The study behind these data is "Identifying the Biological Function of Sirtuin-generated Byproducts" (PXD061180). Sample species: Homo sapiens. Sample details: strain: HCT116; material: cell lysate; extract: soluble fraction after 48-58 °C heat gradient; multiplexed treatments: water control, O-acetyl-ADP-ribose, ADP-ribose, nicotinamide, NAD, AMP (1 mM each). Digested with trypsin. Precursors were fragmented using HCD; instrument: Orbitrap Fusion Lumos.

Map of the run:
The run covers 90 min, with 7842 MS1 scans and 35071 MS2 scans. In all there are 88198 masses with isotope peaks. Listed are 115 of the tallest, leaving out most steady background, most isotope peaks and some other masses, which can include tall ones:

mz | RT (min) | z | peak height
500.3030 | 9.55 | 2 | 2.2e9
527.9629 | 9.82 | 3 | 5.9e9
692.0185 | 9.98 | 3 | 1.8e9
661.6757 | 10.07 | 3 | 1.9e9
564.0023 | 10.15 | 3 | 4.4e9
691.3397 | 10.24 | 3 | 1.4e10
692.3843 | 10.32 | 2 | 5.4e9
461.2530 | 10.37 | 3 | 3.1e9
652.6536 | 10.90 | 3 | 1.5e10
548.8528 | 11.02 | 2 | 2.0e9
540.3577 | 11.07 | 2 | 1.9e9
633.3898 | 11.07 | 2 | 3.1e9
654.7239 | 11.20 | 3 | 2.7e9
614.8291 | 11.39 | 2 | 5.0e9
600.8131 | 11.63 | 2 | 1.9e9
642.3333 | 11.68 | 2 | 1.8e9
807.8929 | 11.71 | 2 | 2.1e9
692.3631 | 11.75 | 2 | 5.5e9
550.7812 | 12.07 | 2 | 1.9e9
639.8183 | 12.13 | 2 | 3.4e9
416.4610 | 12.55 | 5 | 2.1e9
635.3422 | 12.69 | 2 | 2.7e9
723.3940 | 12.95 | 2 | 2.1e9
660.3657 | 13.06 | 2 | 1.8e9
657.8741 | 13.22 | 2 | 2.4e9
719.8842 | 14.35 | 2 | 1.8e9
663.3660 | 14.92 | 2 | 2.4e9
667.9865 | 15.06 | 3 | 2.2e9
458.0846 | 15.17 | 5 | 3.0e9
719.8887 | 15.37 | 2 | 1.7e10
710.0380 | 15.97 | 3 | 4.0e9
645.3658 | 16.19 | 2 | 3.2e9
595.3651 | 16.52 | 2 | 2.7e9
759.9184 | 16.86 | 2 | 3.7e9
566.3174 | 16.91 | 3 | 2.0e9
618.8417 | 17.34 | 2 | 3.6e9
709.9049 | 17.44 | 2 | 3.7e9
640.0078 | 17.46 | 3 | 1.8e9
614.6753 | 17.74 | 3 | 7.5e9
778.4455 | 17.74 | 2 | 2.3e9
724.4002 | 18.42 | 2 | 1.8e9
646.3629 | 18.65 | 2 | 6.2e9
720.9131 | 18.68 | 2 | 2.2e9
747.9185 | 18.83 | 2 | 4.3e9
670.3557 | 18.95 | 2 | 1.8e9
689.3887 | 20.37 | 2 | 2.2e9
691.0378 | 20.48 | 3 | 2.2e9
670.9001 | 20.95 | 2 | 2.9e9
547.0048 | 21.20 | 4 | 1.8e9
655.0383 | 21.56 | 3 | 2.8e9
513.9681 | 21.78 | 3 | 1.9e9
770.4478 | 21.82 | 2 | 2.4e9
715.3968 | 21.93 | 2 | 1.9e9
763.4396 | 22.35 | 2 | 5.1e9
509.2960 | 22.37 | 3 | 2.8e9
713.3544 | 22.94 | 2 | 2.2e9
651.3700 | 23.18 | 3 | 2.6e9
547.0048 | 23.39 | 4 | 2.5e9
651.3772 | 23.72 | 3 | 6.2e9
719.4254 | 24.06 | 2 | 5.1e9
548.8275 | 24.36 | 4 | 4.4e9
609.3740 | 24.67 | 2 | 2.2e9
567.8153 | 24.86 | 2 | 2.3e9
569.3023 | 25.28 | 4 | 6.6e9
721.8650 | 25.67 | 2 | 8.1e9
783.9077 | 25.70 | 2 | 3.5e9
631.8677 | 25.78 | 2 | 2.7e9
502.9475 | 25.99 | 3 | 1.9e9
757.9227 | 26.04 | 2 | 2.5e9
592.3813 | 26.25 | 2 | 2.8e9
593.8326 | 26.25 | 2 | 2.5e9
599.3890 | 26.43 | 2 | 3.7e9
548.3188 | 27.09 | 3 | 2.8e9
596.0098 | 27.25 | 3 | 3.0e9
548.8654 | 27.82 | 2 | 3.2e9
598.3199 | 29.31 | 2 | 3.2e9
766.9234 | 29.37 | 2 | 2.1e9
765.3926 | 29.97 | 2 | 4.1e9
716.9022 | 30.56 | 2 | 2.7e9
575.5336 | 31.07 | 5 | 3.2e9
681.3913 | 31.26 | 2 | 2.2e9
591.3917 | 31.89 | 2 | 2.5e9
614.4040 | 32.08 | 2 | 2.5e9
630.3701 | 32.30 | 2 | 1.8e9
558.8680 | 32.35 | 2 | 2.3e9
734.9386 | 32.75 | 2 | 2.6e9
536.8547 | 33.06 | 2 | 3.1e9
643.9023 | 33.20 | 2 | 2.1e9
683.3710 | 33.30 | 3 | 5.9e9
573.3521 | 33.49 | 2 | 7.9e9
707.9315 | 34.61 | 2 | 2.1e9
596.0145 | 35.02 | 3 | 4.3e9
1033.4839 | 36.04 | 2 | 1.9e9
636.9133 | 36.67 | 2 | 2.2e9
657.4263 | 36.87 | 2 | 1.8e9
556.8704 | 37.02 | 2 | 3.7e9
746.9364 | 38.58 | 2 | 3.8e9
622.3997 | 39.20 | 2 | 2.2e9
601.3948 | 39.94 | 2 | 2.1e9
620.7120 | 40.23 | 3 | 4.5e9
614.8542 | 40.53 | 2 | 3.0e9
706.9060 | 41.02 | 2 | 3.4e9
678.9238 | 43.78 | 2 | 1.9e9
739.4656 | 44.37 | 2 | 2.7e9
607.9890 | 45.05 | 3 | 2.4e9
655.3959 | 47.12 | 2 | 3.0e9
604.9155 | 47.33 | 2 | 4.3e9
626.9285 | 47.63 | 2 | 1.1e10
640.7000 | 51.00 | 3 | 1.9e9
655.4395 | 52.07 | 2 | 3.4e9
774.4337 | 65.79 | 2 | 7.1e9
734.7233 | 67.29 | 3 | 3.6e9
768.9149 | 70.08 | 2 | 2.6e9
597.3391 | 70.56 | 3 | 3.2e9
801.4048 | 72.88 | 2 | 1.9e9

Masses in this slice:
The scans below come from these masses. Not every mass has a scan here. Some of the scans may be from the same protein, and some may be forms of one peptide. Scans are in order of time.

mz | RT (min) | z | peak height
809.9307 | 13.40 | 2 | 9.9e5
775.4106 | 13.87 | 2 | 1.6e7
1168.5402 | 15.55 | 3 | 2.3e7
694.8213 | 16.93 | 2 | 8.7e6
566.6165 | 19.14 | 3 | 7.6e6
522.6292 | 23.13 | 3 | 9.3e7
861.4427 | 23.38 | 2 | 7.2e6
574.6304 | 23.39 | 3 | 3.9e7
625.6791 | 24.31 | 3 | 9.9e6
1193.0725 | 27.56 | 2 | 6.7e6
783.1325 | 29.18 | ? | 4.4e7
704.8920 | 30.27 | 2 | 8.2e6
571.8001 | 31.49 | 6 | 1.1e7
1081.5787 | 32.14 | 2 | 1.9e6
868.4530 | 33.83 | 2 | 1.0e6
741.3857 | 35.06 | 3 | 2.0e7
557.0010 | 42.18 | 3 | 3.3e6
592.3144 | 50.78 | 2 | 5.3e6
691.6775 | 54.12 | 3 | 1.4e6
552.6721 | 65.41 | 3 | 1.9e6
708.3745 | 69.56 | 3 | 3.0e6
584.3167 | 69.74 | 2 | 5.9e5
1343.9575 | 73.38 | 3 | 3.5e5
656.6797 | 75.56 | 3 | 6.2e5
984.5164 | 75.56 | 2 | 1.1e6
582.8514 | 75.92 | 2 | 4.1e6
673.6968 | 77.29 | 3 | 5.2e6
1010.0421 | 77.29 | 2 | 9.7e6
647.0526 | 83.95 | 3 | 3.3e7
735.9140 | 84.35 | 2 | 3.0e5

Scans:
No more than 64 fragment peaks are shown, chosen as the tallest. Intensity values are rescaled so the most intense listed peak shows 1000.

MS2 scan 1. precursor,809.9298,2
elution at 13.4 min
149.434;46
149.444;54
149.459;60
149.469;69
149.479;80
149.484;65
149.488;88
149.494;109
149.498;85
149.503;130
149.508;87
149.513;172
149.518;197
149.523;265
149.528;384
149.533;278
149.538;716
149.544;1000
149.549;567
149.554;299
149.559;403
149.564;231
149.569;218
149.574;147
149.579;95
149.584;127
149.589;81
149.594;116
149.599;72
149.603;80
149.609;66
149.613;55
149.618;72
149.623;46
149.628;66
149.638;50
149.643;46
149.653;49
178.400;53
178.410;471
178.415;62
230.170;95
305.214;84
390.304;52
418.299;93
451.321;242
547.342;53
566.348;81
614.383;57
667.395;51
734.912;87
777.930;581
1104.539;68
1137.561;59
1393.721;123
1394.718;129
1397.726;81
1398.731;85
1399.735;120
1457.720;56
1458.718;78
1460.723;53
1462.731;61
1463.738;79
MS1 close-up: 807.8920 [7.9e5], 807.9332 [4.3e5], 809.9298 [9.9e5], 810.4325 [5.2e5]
Peaks accounted for:
451.321: y1 +K(+304.21)
566.348: y2 +D
667.395: y3 +T
418.299: b1 +(+304.21)-I
547.342: b2 +E
1137.561: y7-CH4SO
1104.539: b7-CH4SO
390.304: a1
777.930: prec-CH4SO++
305.214: whole tag
Peptide: (+304.21)-IEM(+15.99)EETDK(+304.21)
Confidence in the match: probable, 90%

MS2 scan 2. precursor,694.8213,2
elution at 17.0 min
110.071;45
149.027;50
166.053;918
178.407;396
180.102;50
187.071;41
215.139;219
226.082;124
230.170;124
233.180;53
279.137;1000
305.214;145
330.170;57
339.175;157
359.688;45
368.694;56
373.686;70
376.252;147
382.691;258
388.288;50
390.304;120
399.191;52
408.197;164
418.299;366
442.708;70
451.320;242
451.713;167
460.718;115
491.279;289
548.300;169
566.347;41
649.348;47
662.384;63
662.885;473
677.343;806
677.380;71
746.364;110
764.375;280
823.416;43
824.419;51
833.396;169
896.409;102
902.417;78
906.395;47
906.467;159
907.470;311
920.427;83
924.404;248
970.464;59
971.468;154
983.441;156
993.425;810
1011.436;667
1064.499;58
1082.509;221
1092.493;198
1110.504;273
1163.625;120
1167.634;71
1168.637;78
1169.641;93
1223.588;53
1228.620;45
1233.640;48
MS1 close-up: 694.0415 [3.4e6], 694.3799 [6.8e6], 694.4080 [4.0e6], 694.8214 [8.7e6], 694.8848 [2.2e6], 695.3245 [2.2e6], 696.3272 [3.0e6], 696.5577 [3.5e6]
Peaks accounted for:
166.053: y1 +M(+15.99)
279.137: y2 +L
376.252: b1 +(+304.21)-A
491.279: b2 +D
548.300: b3 +G
677.343: b4 +E
764.375: b5 +S
924.404: b6 +C(+57.02)
1011.436: b7 +S
1110.504: b8 +V
1223.588: b9 +L
215.139: y2-CH4SO
746.364: b5-H2O
906.395: b6-H2O
993.425: b7-H2O
1092.493: b8-H2O
649.348: a4
896.409: a6
983.441: a7
1082.509: a8
187.071: internal GE
305.214: whole tag
Peptide: (+304.21)-ADGESC(+57.02)SVLM(+15.99)
Confidence in the match: secure, 99%

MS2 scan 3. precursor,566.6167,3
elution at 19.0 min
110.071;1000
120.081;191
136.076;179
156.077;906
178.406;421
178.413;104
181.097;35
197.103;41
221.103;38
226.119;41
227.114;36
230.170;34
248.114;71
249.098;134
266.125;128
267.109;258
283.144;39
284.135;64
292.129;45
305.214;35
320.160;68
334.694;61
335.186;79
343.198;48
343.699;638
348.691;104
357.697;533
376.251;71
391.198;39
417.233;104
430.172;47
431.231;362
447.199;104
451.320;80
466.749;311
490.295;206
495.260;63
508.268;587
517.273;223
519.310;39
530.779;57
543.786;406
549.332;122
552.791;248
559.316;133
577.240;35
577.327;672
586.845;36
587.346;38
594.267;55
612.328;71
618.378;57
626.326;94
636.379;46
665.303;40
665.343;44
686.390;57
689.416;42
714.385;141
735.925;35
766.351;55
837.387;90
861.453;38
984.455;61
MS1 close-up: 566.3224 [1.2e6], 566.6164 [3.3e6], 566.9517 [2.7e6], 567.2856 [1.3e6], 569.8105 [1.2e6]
Peaks accounted for:
156.077: y1 +H
284.135: y2 +Q
447.199: y3 +Y
594.267: y4 +F
665.303: y5 +A
766.351: y6 +T
837.387: y7 +A
984.455: y8 +F
376.251: b1 +(+304.21)-A
490.295: b2 +N
577.327: b3 +S
714.385: b4 +H
357.697: b4++
861.453: b5 +F
431.231: b5++
466.749: b6++ +A
517.273: b7++ +T
552.791: b8++ +A
626.326: b9++ +F
266.125: y2-H2O
267.109: y2-NH3
430.172: y3-NH3
577.240: y4-NH3
559.316: b3-H2O
348.691: b4-H2O++
508.268: b7-H2O++
543.786: b8-H2O++
549.332: a3
686.390: a4
292.129: internal YQ
320.160: internal FAT
391.198: internal FATA
110.071: imm H
120.081: imm F
136.076: imm Y
305.214: whole tag
Peptide: (+304.21)-ANSHFATAFYQH
Confidence in the match: secure, 99%

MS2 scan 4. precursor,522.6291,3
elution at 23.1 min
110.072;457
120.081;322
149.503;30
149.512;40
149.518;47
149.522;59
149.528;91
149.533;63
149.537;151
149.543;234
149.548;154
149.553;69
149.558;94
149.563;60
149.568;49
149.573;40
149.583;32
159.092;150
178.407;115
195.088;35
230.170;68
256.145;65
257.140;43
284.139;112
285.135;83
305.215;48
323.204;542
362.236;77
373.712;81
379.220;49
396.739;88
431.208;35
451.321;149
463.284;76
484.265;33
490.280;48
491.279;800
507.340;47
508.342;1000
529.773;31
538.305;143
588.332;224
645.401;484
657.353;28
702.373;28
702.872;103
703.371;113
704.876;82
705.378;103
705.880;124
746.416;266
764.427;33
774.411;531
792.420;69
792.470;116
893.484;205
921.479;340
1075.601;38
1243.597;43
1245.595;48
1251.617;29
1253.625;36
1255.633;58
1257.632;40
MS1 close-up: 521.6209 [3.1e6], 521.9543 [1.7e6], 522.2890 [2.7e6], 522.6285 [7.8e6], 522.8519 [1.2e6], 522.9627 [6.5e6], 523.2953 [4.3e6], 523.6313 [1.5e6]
Peaks accounted for:
451.321: y1 +K(+304.21)
508.342: y2 +G
645.401: y3 +H
323.204: y3++
792.470: y4 +F
396.739: y4++
1075.601: y6 +PW
538.305: y6++
362.236: b1 +(+304.21)-G
491.279: b2 +E
588.332: b3 +P
774.411: b4 +W
921.479: b5 +F
529.773: b6++ +H
463.284: a2
746.416: a4
893.484: a5
195.088: internal HG
256.145: internal PW-CO
257.140: internal FH-CO
284.139: internal PW
285.135: internal FH
431.208: internal PWF
110.072: imm H
120.081: imm F
159.092: imm W
305.215: whole tag
Peptide: (+304.21)-GEPWFHGK(+304.21)
Confidence in the match: secure, 99%

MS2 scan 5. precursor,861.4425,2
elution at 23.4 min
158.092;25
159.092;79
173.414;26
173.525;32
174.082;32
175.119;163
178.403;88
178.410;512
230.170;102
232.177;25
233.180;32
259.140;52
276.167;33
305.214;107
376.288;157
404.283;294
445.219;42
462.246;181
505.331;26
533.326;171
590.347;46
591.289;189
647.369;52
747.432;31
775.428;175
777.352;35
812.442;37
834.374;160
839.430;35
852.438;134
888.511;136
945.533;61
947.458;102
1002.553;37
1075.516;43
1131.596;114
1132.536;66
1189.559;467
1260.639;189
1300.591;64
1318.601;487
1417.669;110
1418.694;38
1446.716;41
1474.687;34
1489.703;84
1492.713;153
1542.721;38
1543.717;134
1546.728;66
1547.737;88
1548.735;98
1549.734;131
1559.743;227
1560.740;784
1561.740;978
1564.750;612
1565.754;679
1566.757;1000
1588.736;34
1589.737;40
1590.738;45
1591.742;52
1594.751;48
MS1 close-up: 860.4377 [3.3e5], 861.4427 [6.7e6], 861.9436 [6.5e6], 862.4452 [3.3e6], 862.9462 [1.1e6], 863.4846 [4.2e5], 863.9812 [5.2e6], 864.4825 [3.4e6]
Peaks accounted for:
175.119: y1 +R
276.167: y2 +T
462.246: y3 +W
591.289: y4 +E
777.352: y6 +GE
834.374: y7 +G
947.458: y8 +L
1075.516: y9 +Q
1132.536: y10 +G
1189.559: y11 +G
1318.601: y12 +E
404.283: b1 +(+304.21)-V
533.326: b2 +E
590.347: b3 +G
647.369: b4 +G
775.428: b5 +Q
888.511: b6 +L
945.533: b7 +G
1002.553: b8 +G
1131.596: b9 +E
1260.639: b10 +E
1446.716: b11 +W
158.092: y1-NH3
259.140: y2-NH3
445.219: y3-NH3
1300.591: y12-H2O
376.288: a1
505.331: a2
747.432: a5
852.438: prec-H2O++
159.092: imm W
305.214: whole tag
Peptide: (+304.21)-VEGGQLGGEEWTR
Confidence in the match: secure, 99%

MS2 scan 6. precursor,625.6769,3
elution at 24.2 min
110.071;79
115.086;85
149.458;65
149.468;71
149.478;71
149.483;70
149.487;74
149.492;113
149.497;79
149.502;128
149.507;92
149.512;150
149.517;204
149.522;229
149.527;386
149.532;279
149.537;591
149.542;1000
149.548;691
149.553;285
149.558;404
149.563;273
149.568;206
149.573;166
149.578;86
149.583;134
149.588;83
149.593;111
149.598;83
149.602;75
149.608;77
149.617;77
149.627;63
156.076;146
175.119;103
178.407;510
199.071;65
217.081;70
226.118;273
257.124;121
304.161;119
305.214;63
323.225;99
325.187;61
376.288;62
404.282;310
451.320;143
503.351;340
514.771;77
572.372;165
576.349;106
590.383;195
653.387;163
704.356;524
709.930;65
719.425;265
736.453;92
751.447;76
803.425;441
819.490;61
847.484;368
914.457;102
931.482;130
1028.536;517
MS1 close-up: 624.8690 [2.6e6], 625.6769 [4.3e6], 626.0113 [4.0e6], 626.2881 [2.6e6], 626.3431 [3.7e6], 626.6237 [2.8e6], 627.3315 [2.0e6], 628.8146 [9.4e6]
Peaks accounted for:
175.119: y1 +R
304.161: y2 +E
704.356: y6
803.425: y7 +V
931.482: y8 +Q
1028.536: y9 +P
514.771: y9++
404.282: b1 +(+304.21)-V
503.351: b2 +V
590.383: b3 +S
719.425: b4 +E
847.484: b5 +Q
914.457: y8-NH3
572.372: b3-H2O
376.288: a1
819.490: a5
325.187: internal PQV
305.214: whole tag
Peptide: (+304.21)-VVSEQPQVGTLEER
Confidence in the match: secure, 99%

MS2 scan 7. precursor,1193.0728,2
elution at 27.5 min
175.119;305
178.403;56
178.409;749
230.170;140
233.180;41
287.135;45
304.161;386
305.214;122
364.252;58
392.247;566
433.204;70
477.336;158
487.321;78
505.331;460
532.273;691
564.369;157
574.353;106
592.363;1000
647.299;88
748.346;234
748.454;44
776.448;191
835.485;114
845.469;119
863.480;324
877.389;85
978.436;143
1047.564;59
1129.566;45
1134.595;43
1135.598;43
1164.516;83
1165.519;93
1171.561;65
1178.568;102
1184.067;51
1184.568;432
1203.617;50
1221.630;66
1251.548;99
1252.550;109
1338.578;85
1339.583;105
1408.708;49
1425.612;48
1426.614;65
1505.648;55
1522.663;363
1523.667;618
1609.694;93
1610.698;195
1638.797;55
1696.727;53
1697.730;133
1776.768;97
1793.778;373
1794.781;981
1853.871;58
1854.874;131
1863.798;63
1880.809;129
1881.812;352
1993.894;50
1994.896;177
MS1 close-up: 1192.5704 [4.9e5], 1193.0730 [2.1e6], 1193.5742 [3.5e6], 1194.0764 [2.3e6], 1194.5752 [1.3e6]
Peaks accounted for:
175.119: y1 +R
304.161: y2 +E
433.204: y3 +E
532.273: y4 +V
647.299: y5 +D
748.346: y6 +T
877.389: y7 +E
978.436: y8 +T
1164.516: y9 +W
1251.548: y10 +S
1338.578: y11 +S
1425.612: y12 +S
1522.663: y13 +P
1609.694: y14 +S
1696.727: y15 +S
1793.778: y16 +P
1880.809: y17 +S
1993.894: y18 +L
392.247: b1 +(+304.21)-S
505.331: b2 +L
592.363: b3 +S
776.448: b5 +PS
863.480: b6 +S
1047.564: b8 +PS
1134.595: b9 +S
1221.630: b10 +S
1853.871: b15
287.135: y2-NH3
1505.648: y13-NH3
1776.768: y16-NH3
1863.798: y17-NH3
487.321: b2-H2O
574.353: b3-H2O
845.469: b6-H2O
1203.617: b10-H2O
364.252: a1
477.336: a2
564.369: a3
748.454: a5
835.485: a6
1184.067: prec-H2O++
1184.568: prec-NH3++
305.214: whole tag
1135.598: b9 13C
1165.519: y9 13C
1252.550: y10 13C
1339.583: y11 13C
1426.614: y12 13C
1523.667: y13 13C
Peptide: (+304.21)-SLSPSSPSSSWTETDVEER
Confidence in the match: secure, 99%

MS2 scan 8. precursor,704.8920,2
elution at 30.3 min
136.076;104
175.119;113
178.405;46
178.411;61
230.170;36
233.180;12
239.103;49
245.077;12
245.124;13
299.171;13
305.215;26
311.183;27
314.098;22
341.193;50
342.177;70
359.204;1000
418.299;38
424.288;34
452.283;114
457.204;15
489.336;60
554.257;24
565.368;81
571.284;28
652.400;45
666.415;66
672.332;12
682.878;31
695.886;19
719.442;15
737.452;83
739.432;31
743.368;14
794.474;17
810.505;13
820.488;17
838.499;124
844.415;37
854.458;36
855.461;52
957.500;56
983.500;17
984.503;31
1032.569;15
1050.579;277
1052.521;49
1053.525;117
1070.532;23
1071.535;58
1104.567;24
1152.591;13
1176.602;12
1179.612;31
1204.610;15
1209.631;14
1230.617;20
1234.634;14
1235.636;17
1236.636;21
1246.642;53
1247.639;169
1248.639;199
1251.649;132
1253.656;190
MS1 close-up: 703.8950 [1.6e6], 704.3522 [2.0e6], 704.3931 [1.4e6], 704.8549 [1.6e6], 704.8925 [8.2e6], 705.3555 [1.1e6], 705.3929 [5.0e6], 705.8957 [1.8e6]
Peaks accounted for:
175.119: y1 +R
359.204: y3 +PS
571.284: y5 +PD
672.332: y6 +T
743.368: y7 +A
844.415: y8 +T
957.500: y9 +L
452.283: b1 +(+304.21)-F
565.368: b2 +L
666.415: b3 +T
737.452: b4 +A
838.499: b5 +T
1050.579: b7 +PD
245.124: y2-NH3
341.193: y3-H2O
342.177: y3-NH3
457.204: y4-NH3
554.257: y5-NH3
719.442: b4-H2O
820.488: b5-H2O
1032.569: b7-H2O
424.288: a1
810.505: a5
695.886: prec-H2O++
305.215: whole tag
Peptide: (+304.21)-FLTATPDPSR
Confidence in the match: secure, 99%

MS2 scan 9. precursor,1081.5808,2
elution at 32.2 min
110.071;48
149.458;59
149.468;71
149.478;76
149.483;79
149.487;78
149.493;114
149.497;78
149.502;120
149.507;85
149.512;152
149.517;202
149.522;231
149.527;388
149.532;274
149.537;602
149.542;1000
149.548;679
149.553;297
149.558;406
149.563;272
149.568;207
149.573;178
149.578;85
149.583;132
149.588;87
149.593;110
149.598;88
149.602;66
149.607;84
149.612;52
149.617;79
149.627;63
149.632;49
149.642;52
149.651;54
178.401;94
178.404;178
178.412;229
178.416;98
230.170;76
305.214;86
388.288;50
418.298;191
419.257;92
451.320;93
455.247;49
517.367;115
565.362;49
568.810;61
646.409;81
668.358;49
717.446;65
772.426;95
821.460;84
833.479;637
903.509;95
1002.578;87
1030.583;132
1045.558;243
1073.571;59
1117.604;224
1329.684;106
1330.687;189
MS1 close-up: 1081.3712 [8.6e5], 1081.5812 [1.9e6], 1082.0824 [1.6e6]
Peaks accounted for:
451.320: y1 +K(+304.21)
565.362: y2 +N
833.479: y5 +PGN
1045.558: y7 +PD
418.298: b1 +(+304.21)-L
517.367: b2 +V
646.409: b3 +E
717.446: b4 +A
903.509: b6 +GE
1002.578: b7 +V
1117.604: b8 +D
1329.684: b10 +PD
305.214: whole tag
Peptide: (+304.21)-LVEAGEVDPDPGNNK(+304.21)
Confidence in the match: secure, 99%

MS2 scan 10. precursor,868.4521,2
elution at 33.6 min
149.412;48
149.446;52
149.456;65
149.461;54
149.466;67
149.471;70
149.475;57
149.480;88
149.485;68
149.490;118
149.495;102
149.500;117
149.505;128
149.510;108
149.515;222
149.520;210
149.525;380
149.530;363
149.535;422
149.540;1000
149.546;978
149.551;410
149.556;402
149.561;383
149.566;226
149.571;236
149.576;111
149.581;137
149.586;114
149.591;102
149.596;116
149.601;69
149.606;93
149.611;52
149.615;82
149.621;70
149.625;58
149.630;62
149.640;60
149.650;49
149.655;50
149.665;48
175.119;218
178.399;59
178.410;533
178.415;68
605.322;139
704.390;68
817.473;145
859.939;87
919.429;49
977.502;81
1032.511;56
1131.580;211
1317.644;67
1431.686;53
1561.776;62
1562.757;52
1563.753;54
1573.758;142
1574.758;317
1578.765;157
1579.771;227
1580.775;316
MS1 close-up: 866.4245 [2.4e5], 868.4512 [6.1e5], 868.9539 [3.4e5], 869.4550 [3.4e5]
Peaks accounted for:
175.119: y1 +R
919.429: y7
1032.511: y8 +I
1131.580: y9 +V
1317.644: y11 +AD
605.322: b3 +(+304.21)-NAD
704.390: b4 +V
817.473: b5 +I
977.502: b6 +C(+57.02)
1561.776: b11
859.939: prec-NH3++
Peptide: (+304.21)-NADVIC(+57.02)LQEVDR
Confidence in the match: probable, 85%

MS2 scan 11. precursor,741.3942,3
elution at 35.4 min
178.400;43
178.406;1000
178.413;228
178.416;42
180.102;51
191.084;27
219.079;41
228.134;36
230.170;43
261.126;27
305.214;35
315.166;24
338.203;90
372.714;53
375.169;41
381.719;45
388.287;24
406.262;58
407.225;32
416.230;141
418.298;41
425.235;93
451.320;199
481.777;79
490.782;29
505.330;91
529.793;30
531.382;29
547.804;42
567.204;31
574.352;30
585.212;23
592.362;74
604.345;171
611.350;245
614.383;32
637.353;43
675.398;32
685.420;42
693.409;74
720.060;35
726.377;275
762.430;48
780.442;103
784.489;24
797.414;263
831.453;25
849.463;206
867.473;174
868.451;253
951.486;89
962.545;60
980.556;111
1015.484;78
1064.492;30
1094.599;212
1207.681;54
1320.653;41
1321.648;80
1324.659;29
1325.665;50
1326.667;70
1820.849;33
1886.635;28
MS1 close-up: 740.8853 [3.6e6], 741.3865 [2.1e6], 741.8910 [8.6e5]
Peaks accounted for:
451.320: y1 +K(+304.21)
611.350: y2 +C(+57.02)
726.377: y3 +D
797.414: y4 +A
868.451: y5 +A
1015.484: y6 +M(+15.99)
406.262: b1 +(+304.21)-T
505.330: b2 +V
592.362: b3 +S
693.409: b4 +T
780.442: b5 +S
867.473: b6 +S
980.556: b7 +L
1094.599: b8 +N
1207.681: b9 +L
951.486: y6-CH4SO
574.352: b3-H2O
675.398: b4-H2O
762.430: b5-H2O
849.463: b6-H2O
962.545: b7-H2O
720.060: prec-CH4SO+++
191.084: internal M(+15.99)A-CO
219.079: internal M(+15.99)A
228.134: internal LN
261.126: internal LM(+15.99)
315.166: internal SLN
375.169: internal NLM(+15.99)
305.214: whole tag
Peptide: (+304.21)-TVSTSSLNLM(+15.99)AADC(+57.02)K(+304.21)
Confidence in the match: secure, 99%

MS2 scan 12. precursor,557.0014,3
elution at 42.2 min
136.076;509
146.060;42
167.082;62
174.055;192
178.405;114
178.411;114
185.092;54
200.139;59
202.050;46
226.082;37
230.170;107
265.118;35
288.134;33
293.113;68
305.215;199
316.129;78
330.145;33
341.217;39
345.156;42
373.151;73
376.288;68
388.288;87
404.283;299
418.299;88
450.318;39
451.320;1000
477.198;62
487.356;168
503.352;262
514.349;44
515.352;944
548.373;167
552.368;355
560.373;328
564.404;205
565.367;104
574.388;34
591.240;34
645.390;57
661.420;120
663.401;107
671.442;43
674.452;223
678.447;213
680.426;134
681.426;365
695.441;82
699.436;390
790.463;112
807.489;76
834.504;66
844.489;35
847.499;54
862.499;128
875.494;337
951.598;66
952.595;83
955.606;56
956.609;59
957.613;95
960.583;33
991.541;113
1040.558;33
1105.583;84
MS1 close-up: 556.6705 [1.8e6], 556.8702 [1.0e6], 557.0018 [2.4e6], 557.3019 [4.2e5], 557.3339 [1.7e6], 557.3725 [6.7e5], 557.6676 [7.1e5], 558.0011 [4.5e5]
Peaks accounted for:
451.320: y1 +K(+304.21)
564.404: y2 +L
678.447: y3 +N
807.489: y4 +E
515.352: b2 +(+304.21)-PL
699.436: b4 +PS
862.499: b5 +Y
991.541: b6 +E
1105.583: b7 +N
661.420: y3-NH3
790.463: y4-NH3
1040.558: y6-NH3
681.426: b4-H2O
844.489: b5-H2O
487.356: a2
671.442: a4
834.504: a5
167.082: internal PS-H2O
185.092: internal PS
265.118: internal YE-CO
293.113: internal YE
477.198: internal PSYE
591.240: internal PSYEN
136.076: imm Y
305.215: whole tag
Peptide: (+304.21)-PLPSYENLK(+304.21)
Confidence in the match: secure, 99%

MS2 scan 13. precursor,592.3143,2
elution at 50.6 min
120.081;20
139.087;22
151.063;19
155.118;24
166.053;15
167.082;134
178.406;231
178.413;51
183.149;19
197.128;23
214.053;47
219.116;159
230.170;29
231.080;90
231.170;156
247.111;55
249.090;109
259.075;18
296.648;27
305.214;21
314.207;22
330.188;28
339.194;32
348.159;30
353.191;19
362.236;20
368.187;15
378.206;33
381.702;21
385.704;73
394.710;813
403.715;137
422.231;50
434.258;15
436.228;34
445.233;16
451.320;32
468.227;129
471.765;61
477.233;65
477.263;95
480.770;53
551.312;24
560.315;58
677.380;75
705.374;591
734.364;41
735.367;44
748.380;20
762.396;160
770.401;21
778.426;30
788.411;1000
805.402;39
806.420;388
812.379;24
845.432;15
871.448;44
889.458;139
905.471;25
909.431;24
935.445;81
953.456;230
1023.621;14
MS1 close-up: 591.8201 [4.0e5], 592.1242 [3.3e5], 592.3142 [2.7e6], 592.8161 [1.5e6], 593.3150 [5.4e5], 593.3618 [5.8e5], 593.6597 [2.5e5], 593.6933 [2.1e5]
Peaks accounted for:
231.170: y2 +VL
378.206: y3 +M(+15.99)
362.236: b1 +(+304.21)-G
477.263: b2 +D
705.374: b4 +DI
806.420: b5 +T
953.456: b6 +M(+15.99)
314.207: y3-CH4SO
788.411: b5-H2O
889.458: b6-CH4SO
935.445: b6-H2O
677.380: a4
778.426: a5
560.315: prec-CH4SO++
219.116: internal M(+15.99)V-CO
231.080: internal TM(+15.99)-H2O
247.111: internal M(+15.99)V
249.090: internal TM(+15.99)
348.159: internal TM(+15.99)V
305.214: whole tag
Peptide: (+304.21)-GDDITM(+15.99)VL
Confidence in the match: secure, 98%

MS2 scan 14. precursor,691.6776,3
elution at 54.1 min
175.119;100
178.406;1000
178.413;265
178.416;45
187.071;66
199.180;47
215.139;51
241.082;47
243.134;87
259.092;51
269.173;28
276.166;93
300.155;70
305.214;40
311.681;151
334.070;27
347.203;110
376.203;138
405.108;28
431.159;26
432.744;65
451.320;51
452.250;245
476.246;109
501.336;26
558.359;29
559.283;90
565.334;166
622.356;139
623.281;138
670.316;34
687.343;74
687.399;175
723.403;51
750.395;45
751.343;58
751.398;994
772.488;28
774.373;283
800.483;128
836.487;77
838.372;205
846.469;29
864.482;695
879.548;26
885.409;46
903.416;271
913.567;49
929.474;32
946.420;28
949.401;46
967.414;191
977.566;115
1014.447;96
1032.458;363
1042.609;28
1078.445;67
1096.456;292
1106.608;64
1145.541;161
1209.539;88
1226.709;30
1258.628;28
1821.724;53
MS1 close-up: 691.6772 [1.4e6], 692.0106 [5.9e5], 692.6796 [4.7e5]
Peaks accounted for:
175.119: y1 +R
276.166: y2 +T
347.203: y3 +A
476.246: y4 +E
623.281: y5 +M(+15.99)
751.343: y6 +Q
838.372: y7 +S
967.414: y8 +E
1096.456: y9 +E
1209.539: y10 +L
452.250: b1 +(+304.21)-M(+15.99)
565.334: b2 +L
622.356: b3 +G
751.398: b4 +E
864.482: b5 +L
977.566: b6 +L
1106.608: b7 +E
559.283: y5-CH4SO
687.343: y6-CH4SO
774.373: y7-CH4SO
903.416: y8-CH4SO
949.401: y8-H2O
1032.458: y9-CH4SO
1078.445: y9-H2O
1145.541: y10-CH4SO
1258.628: y11-CH4SO
501.336: b2-CH4SO
558.359: b3-CH4SO
687.399: b4-CH4SO
800.483: b5-CH4SO
846.469: b5-H2O
913.567: b6-CH4SO
1042.609: b7-CH4SO
723.403: a4
836.487: a5
187.071: internal GE
215.139: internal EL-CO
241.082: internal EE-H2O
243.134: internal EL
259.092: internal EE
300.155: internal LGE
305.214: whole tag
Peptide: (+304.21)-M(+15.99)LGELLEESQM(+15.99)EATR
Confidence in the match: secure, 99%

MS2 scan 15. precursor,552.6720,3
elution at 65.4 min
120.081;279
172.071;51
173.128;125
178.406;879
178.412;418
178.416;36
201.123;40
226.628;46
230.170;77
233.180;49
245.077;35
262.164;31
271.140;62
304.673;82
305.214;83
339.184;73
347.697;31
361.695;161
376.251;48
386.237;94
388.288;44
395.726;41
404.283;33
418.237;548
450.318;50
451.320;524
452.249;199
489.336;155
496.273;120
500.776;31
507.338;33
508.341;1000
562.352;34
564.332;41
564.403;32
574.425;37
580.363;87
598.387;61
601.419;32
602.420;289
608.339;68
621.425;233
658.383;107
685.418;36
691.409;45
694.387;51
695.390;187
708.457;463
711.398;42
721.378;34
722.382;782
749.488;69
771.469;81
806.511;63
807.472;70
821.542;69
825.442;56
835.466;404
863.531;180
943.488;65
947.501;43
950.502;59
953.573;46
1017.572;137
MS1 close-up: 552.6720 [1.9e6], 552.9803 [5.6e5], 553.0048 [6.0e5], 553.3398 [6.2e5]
Peaks accounted for:
451.320: y1 +K(+304.21)
508.341: y2 +G
621.425: y3 +L
708.457: y4 +S
821.542: y5 +L
452.249: b1 +(+304.21)-M(+15.99)
608.339: b3 +VG
722.382: b4 +N
835.466: b5 +L
658.383: b4-CH4SO
771.469: b5-CH4SO
1017.572: b7-H2O
694.387: a4
807.472: a5
172.071: internal GN
173.128: internal LS-CO
201.123: internal LS
271.140: internal VGN
305.214: whole tag
Peptide: (+304.21)-M(+15.99)VGNLLSLGK(+304.21)
Confidence in the match: secure, 99%

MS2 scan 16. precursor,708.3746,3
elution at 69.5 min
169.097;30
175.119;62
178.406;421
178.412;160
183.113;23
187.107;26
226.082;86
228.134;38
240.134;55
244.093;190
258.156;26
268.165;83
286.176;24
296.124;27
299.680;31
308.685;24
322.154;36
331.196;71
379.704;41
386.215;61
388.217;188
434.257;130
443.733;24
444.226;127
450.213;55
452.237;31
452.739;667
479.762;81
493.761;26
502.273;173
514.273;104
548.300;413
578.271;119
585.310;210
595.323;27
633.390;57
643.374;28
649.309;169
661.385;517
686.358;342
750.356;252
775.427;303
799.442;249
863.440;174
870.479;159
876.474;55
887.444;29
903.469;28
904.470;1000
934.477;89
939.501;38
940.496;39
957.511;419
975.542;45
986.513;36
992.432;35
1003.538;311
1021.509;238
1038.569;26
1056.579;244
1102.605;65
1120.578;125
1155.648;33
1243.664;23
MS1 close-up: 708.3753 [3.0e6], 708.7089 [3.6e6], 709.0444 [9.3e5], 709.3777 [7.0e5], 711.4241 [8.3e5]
Peaks accounted for:
175.119: y1 +R
322.154: y2 +M(+15.99)
450.213: y3 +Q
578.271: y4 +Q
649.309: y5 +A
750.356: y6 +T
863.440: y7 +L
934.477: y8 +A
1021.509: y9 +S
1120.578: y10 +V
434.257: b1 +(+304.21)-E
548.300: b2 +N
661.385: b3 +L
775.427: b4 +N
904.470: b5 +E
1003.538: b6 +V
1102.605: b7 +V
258.156: y2-CH4SO
386.215: y3-CH4SO
514.273: y4-CH4SO
585.310: y5-CH4SO
686.358: y6-CH4SO
799.442: y7-CH4SO
870.479: y8-CH4SO
957.511: y9-CH4SO
1056.579: y10-CH4SO
1155.648: y11-CH4SO
643.374: b3-H2O
887.444: b5-NH3
986.513: b6-NH3
633.390: a3
876.474: a5
975.542: a6
169.097: internal VS-H2O
187.107: internal VS
226.082: internal NE-H2O
228.134: internal NL
244.093: internal NE
268.165: internal VVS-H2O
286.176: internal VVS
Peptide: (+304.21)-ENLNEVVSALTAQQM(+15.99)R
Confidence in the match: secure, 99%

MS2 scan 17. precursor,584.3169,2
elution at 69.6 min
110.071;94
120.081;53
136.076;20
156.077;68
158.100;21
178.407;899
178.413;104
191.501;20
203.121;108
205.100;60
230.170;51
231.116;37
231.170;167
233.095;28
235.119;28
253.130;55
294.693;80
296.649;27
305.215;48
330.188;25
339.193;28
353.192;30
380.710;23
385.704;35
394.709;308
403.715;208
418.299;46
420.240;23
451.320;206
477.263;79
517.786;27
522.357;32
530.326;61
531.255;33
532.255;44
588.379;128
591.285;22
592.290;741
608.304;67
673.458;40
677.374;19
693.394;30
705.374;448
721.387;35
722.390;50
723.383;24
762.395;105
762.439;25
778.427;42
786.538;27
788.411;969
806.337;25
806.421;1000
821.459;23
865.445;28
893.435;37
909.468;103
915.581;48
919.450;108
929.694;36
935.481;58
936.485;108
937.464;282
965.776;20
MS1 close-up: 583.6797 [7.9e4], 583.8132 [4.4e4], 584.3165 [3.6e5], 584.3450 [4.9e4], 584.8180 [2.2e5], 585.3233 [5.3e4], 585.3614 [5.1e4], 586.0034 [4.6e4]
Relative to scan 13, the neutral mass is about 15.99 Da lighter. Recurring here: that scan's b2, b4, b5 and y2. Moved by the same mass: scan 13's b6 to 937.464.
Peaks accounted for:
231.170: y2 +VL
477.263: b2 +(+304.21)-GD
592.290: b3 +D
705.374: b4 +I
806.421: b5 +T
937.464: b6 +M
788.411: b5-H2O
919.450: b6-H2O
677.374: a4
778.427: a5
909.468: a6
203.121: internal MV-CO
205.100: internal TM-CO
231.116: internal MV
233.095: internal TM
305.215: whole tag
Peptide: (+304.21)-GDDITMVL
Confidence in the match: probable, 95%

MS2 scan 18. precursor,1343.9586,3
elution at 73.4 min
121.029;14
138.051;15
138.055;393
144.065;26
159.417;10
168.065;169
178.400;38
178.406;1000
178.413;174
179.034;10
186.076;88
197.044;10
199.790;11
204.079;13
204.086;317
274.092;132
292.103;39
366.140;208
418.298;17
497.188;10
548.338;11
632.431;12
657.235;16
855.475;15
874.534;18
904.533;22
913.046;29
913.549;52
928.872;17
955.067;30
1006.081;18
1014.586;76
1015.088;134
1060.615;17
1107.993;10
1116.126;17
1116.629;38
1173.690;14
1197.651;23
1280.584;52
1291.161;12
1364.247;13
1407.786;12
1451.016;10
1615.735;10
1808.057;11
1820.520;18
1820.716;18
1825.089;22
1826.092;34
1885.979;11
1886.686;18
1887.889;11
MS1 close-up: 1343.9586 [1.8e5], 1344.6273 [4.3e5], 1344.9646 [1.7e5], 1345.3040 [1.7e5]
Peaks accounted for:
1407.786: y9
418.298: b1 +(+304.21)-L
632.431: b3 +TI
874.534: b5 +NQ
1060.615: b6 +W
1173.690: b7 +I
548.338: y2-NH3
138.055: ox HexNAc fragment
144.065: ox HexNAc fragment
168.065: ox HexNAc-2H2O
186.076: ox HexNAc-H2O
204.086: ox HexNAc
274.092: ox NeuAc-H2O
292.103: ox NeuAc
366.140: ox HexHexNAc
657.235: ox HexHexNAcNeuAc
913.046: Y0++
1014.586: Y1++
1116.126: Y2++
1825.089: Y0
913.549: Y0++ 13C
1015.088: Y1++ 13C
1116.629: Y2++ 13C
1826.092: Y0 13C
Peptide: (+304.21)-LTINQWISN(+2204.77)K(+304.21)
Confidence in the match: probable, 90%

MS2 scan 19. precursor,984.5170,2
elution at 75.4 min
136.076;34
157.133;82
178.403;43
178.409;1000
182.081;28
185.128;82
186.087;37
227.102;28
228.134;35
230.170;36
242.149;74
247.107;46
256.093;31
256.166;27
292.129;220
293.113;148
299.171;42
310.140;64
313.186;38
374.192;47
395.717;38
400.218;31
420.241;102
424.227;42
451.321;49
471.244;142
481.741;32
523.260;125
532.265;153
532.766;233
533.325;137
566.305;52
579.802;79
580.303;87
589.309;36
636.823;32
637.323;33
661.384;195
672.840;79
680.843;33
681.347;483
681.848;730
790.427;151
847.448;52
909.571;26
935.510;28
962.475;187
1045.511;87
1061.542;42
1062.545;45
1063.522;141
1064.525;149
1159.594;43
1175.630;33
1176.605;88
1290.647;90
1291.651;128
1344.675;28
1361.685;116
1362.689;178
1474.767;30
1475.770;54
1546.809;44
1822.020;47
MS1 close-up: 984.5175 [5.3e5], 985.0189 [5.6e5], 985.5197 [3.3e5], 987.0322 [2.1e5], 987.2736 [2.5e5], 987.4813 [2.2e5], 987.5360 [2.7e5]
Peaks accounted for:
182.081: y1 +Y
310.140: y2 +Q
420.241: b1 +(+304.21)-D
533.325: b2 +I
661.384: b3 +Q
790.427: b4 +E
847.448: b5 +G
962.475: b6 +D
1063.522: b7 +T
1176.605: b8 +L
1290.647: b9 +N
1361.685: b10 +A
1474.767: b11 +I
292.129: y2-H2O
293.113: y2-NH3
1045.511: b7-H2O
256.166: internal AIA
299.171: internal LNA
313.186: internal ALQ
400.218: internal TLNA
136.076: imm Y
1064.525: b7 13C
1291.651: b9 13C
1362.689: b10 13C
Peptide: (+304.21)-DIQEGDTLNAIALQY
Confidence in the match: secure, 99%

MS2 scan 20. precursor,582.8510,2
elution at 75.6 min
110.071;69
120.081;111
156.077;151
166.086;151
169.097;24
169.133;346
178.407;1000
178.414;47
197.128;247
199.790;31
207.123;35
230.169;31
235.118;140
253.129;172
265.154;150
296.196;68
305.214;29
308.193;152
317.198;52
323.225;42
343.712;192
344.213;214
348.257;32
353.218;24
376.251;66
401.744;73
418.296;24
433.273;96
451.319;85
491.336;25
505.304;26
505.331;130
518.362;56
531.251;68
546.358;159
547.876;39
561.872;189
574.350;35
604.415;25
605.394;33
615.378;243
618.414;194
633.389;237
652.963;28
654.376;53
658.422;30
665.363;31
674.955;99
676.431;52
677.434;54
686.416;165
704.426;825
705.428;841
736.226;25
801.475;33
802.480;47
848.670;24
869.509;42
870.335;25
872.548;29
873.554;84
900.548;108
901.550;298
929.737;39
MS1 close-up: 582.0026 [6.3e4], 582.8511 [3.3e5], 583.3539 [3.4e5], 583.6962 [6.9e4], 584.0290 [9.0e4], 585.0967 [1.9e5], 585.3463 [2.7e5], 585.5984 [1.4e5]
Peaks accounted for:
166.086: y1 +F
265.154: y2 +V
376.251: b1 +(+304.21)-A
433.273: b2 +G
546.358: b3 +I
633.389: b4 +S
704.426: b5 +A
801.475: b6 +P
900.548: b7 +V
615.378: b4-H2O
686.416: b5-H2O
348.257: a1
518.362: a3
605.394: a4
676.431: a5
872.548: a7
296.196: internal PVV
120.081: imm F
305.214: whole tag
Peptide: (+304.21)-AGISAPVVF
Confidence in the match: secure, 99%

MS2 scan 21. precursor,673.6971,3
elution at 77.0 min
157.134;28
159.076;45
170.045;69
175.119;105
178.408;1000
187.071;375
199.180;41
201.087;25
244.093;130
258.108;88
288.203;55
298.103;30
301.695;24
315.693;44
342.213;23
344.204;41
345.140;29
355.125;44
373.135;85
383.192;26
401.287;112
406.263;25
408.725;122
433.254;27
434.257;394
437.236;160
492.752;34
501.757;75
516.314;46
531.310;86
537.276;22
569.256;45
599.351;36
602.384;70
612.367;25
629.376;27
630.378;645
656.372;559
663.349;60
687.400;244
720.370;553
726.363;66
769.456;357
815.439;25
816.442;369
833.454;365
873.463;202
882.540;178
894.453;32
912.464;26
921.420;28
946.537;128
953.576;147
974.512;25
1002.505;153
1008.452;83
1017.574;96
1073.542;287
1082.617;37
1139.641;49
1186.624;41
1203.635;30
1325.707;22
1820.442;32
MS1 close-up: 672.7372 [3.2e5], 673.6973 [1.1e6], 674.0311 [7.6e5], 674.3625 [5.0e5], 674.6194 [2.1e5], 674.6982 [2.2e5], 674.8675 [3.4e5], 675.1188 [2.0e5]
Peaks accounted for:
175.119: y1 +R
288.203: y2 +L
401.287: y3 +L
516.314: y4 +D
663.349: y5 +M(+15.99)
720.370: y6 +G
833.454: y7 +L
946.537: y8 +L
1017.574: y9 +A
1203.635: y11 +GE
434.257: b1 +(+304.21)-E
531.310: b2 +P
630.378: b3 +V
687.400: b4 +G
816.442: b5 +E
873.463: b6 +G
1002.505: b7 +E
1073.542: b8 +A
1186.624: b9 +L
599.351: y5-CH4SO
656.372: y6-CH4SO
769.456: y7-CH4SO
815.439: y7-H2O
882.540: y8-CH4SO
953.576: y9-CH4SO
1082.617: y10-CH4SO
1139.641: y11-CH4SO
1325.707: y13-CH4SO
612.367: b3-H2O
406.263: a1
602.384: a3
974.512: a7
159.076: internal GE-CO
187.071: internal GE
201.087: internal EA
244.093: internal GEG
258.108: internal GEA
373.135: internal GEGE
383.192: internal PVGE
569.256: internal PVGEGE
Peptide: (+304.21)-EPVGEGEALLGM(+15.99)DLLR
Confidence in the match: secure, 99%

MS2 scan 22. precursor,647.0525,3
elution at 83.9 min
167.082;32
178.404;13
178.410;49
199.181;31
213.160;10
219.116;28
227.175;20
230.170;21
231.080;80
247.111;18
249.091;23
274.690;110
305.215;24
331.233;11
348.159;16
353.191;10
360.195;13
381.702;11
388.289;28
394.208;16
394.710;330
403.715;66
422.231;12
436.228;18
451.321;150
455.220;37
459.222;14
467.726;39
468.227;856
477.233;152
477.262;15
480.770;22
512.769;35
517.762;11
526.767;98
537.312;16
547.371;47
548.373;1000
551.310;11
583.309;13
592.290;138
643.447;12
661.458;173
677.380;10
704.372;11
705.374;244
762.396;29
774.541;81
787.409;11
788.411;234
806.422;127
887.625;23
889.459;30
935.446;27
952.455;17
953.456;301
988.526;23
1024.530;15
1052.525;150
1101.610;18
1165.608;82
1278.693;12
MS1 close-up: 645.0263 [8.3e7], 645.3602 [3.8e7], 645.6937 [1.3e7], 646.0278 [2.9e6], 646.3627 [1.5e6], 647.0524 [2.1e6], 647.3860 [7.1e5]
Relative to scan 13, this peptide measures about 755.52 Da heavier. Shared peaks include that scan's b2, b4, b5 and b6.
Peaks accounted for:
451.321: y1 +K(+304.21)
548.373: y2 +P
274.690: y2++
661.458: y3 +L
331.233: y3++
774.541: y4 +I
887.625: y5 +L
477.262: b2 +(+304.21)-GD
592.290: b3 +D
705.374: b4 +I
806.422: b5 +T
953.456: b6 +M(+15.99)
1052.525: b7 +V
1165.608: b8 +L
1278.693: b9 +I
643.447: y3-H2O
788.411: b5-H2O
889.459: b6-CH4SO
935.446: b6-H2O
988.526: b7-CH4SO
1101.610: b8-CH4SO
677.380: a4
1024.530: a7
199.181: internal LI-CO
213.160: internal VL
219.116: internal M(+15.99)V-CO
227.175: internal LI
231.080: internal TM(+15.99)-H2O
247.111: internal M(+15.99)V
249.091: internal TM(+15.99)
348.159: internal TM(+15.99)V
360.195: internal M(+15.99)VL
305.215: whole tag
Peptide: (+304.21)-GDDITM(+15.99)VLILPK(+304.21)
Confidence in the match: secure, 99%

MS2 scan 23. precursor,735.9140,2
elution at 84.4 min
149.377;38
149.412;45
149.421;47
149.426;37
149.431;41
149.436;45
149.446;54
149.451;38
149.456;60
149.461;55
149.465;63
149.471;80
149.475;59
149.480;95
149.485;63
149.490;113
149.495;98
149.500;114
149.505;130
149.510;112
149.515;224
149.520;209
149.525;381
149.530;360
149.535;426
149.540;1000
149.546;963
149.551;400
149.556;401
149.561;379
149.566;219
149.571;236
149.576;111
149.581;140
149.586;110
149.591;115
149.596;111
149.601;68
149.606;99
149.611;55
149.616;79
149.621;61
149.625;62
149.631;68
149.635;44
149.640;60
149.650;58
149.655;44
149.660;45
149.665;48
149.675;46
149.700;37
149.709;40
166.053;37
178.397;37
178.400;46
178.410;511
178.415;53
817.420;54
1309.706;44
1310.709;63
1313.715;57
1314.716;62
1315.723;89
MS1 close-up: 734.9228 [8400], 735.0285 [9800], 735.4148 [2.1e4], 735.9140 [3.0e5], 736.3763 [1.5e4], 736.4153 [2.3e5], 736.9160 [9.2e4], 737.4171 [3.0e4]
Peaks accounted for: nothing assigned
Peptide: unidentified

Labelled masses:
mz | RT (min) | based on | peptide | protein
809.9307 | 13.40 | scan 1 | (+304.21)-IEM(+15.99)EETDK(+304.21) | TNIP1
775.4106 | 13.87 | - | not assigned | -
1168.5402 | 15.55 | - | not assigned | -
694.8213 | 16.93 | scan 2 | (+304.21)-ADGESC(+57.02)SVLM(+15.99) | SERPINC1 of Bos taurus, a contaminant
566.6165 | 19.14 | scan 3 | (+304.21)-ANSHFATAFYQH | SERPINC1 of Bos taurus, a contaminant
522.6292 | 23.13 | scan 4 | (+304.21)-GEPWFHGK(+304.21) | SHC1
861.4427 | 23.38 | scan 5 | (+304.21)-VEGGQLGGEEWTR | SHC1
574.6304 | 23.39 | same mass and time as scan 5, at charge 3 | (+304.21)-VEGGQLGGEEWTR | SHC1
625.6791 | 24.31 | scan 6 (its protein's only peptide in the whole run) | (+304.21)-VVSEQPQVGTLEER | OFD1 (rests on one peptide)
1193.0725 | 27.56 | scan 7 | (+304.21)-SLSPSSPSSSWTETDVEER | PDE12
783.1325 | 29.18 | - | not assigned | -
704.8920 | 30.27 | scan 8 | (+304.21)-FLTATPDPSR | SCRN2
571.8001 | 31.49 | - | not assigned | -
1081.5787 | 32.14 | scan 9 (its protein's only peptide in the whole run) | (+304.21)-LVEAGEVDPDPGNNK(+304.21) | GJB3 (rests on one peptide)
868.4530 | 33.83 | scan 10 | (+304.21)-NADVIC(+57.02)LQEVDR | PDE12
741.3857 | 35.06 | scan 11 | (+304.21)-TVSTSSLNLM(+15.99)AADC(+57.02)K(+304.21) | SHC1
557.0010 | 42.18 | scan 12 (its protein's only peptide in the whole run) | (+304.21)-PLPSYENLK(+304.21) | RPAP2 (rests on one peptide)
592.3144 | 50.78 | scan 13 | (+304.21)-GDDITM(+15.99)VL | SERPINC1 of Bos taurus (or a close relative), a contaminant
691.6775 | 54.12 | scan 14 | (+304.21)-M(+15.99)LGELLEESQM(+15.99)EATR | TNIP1
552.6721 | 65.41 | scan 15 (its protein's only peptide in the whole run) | (+304.21)-M(+15.99)VGNLLSLGK(+304.21) | FBXO21 (rests on one peptide)
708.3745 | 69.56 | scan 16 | (+304.21)-ENLNEVVSALTAQQM(+15.99)R | LYSMD3
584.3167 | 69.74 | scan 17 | (+304.21)-GDDITMVL | SERPINC1 of Bos taurus (or a close relative), a contaminant
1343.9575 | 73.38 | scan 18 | (+304.21)-LTINQWISN(+2204.77)K(+304.21) | SERPINC1 of Bos taurus, a contaminant
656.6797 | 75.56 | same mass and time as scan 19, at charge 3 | (+304.21)-DIQEGDTLNAIALQY | LYSMD3
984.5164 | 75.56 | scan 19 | (+304.21)-DIQEGDTLNAIALQY | LYSMD3
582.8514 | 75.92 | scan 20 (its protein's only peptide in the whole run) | (+304.21)-AGISAPVVF | TP53RK (rests on one peptide)
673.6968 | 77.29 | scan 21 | (+304.21)-EPVGEGEALLGM(+15.99)DLLR | SCRN2
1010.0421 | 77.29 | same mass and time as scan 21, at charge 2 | (+304.21)-EPVGEGEALLGM(+15.99)DLLR | SCRN2
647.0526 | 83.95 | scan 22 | (+304.21)-GDDITM(+15.99)VLILPK(+304.21) | SERPINC1 of Bos taurus, a contaminant
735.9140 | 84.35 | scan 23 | not assigned | -

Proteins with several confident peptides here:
- Scans 1 and 14: 2 peptides of TNFAIP3-interacting protein 1 (TNIP1, Q15025). These scans cover residues 44-58 and 374-381 of its 636 residues.
- Scans 2, 3, 13, 17, 18 and 22: 5 peptides of Antithrombin-III (SERPINC1, P41361, Bos taurus), a common contaminant. These scans cover residues 87-98, 217-226, 275-284 and 309-320 of its 465 residues. 1 of the peptides could also come from a close relative.
- Scans 4, 5 and 11: 3 peptides of SHC-transforming protein 1 (SHC1, P29353). These scans cover residues 124-136, 235-249 and 485-492 of its 583 residues.
- Scans 7 and 10: 2 peptides of 2',5'-phosphodiesterase 12 (PDE12, Q6L8Q7). These scans cover residues 215-233 and 343-354 of its 609 residues.
- Scans 8 and 21: 2 peptides of Secernin-2 (SCRN2, Q96FV2). These scans cover residues 104-119 and 304-313 of its 425 residues.
- Scans 16 and 19: 2 peptides of LysM and putative peptidoglycan-binding domain-containing protein 3 (LYSMD3, Q7Z3D4). These scans cover residues 68-82 and 180-195 of its 306 residues.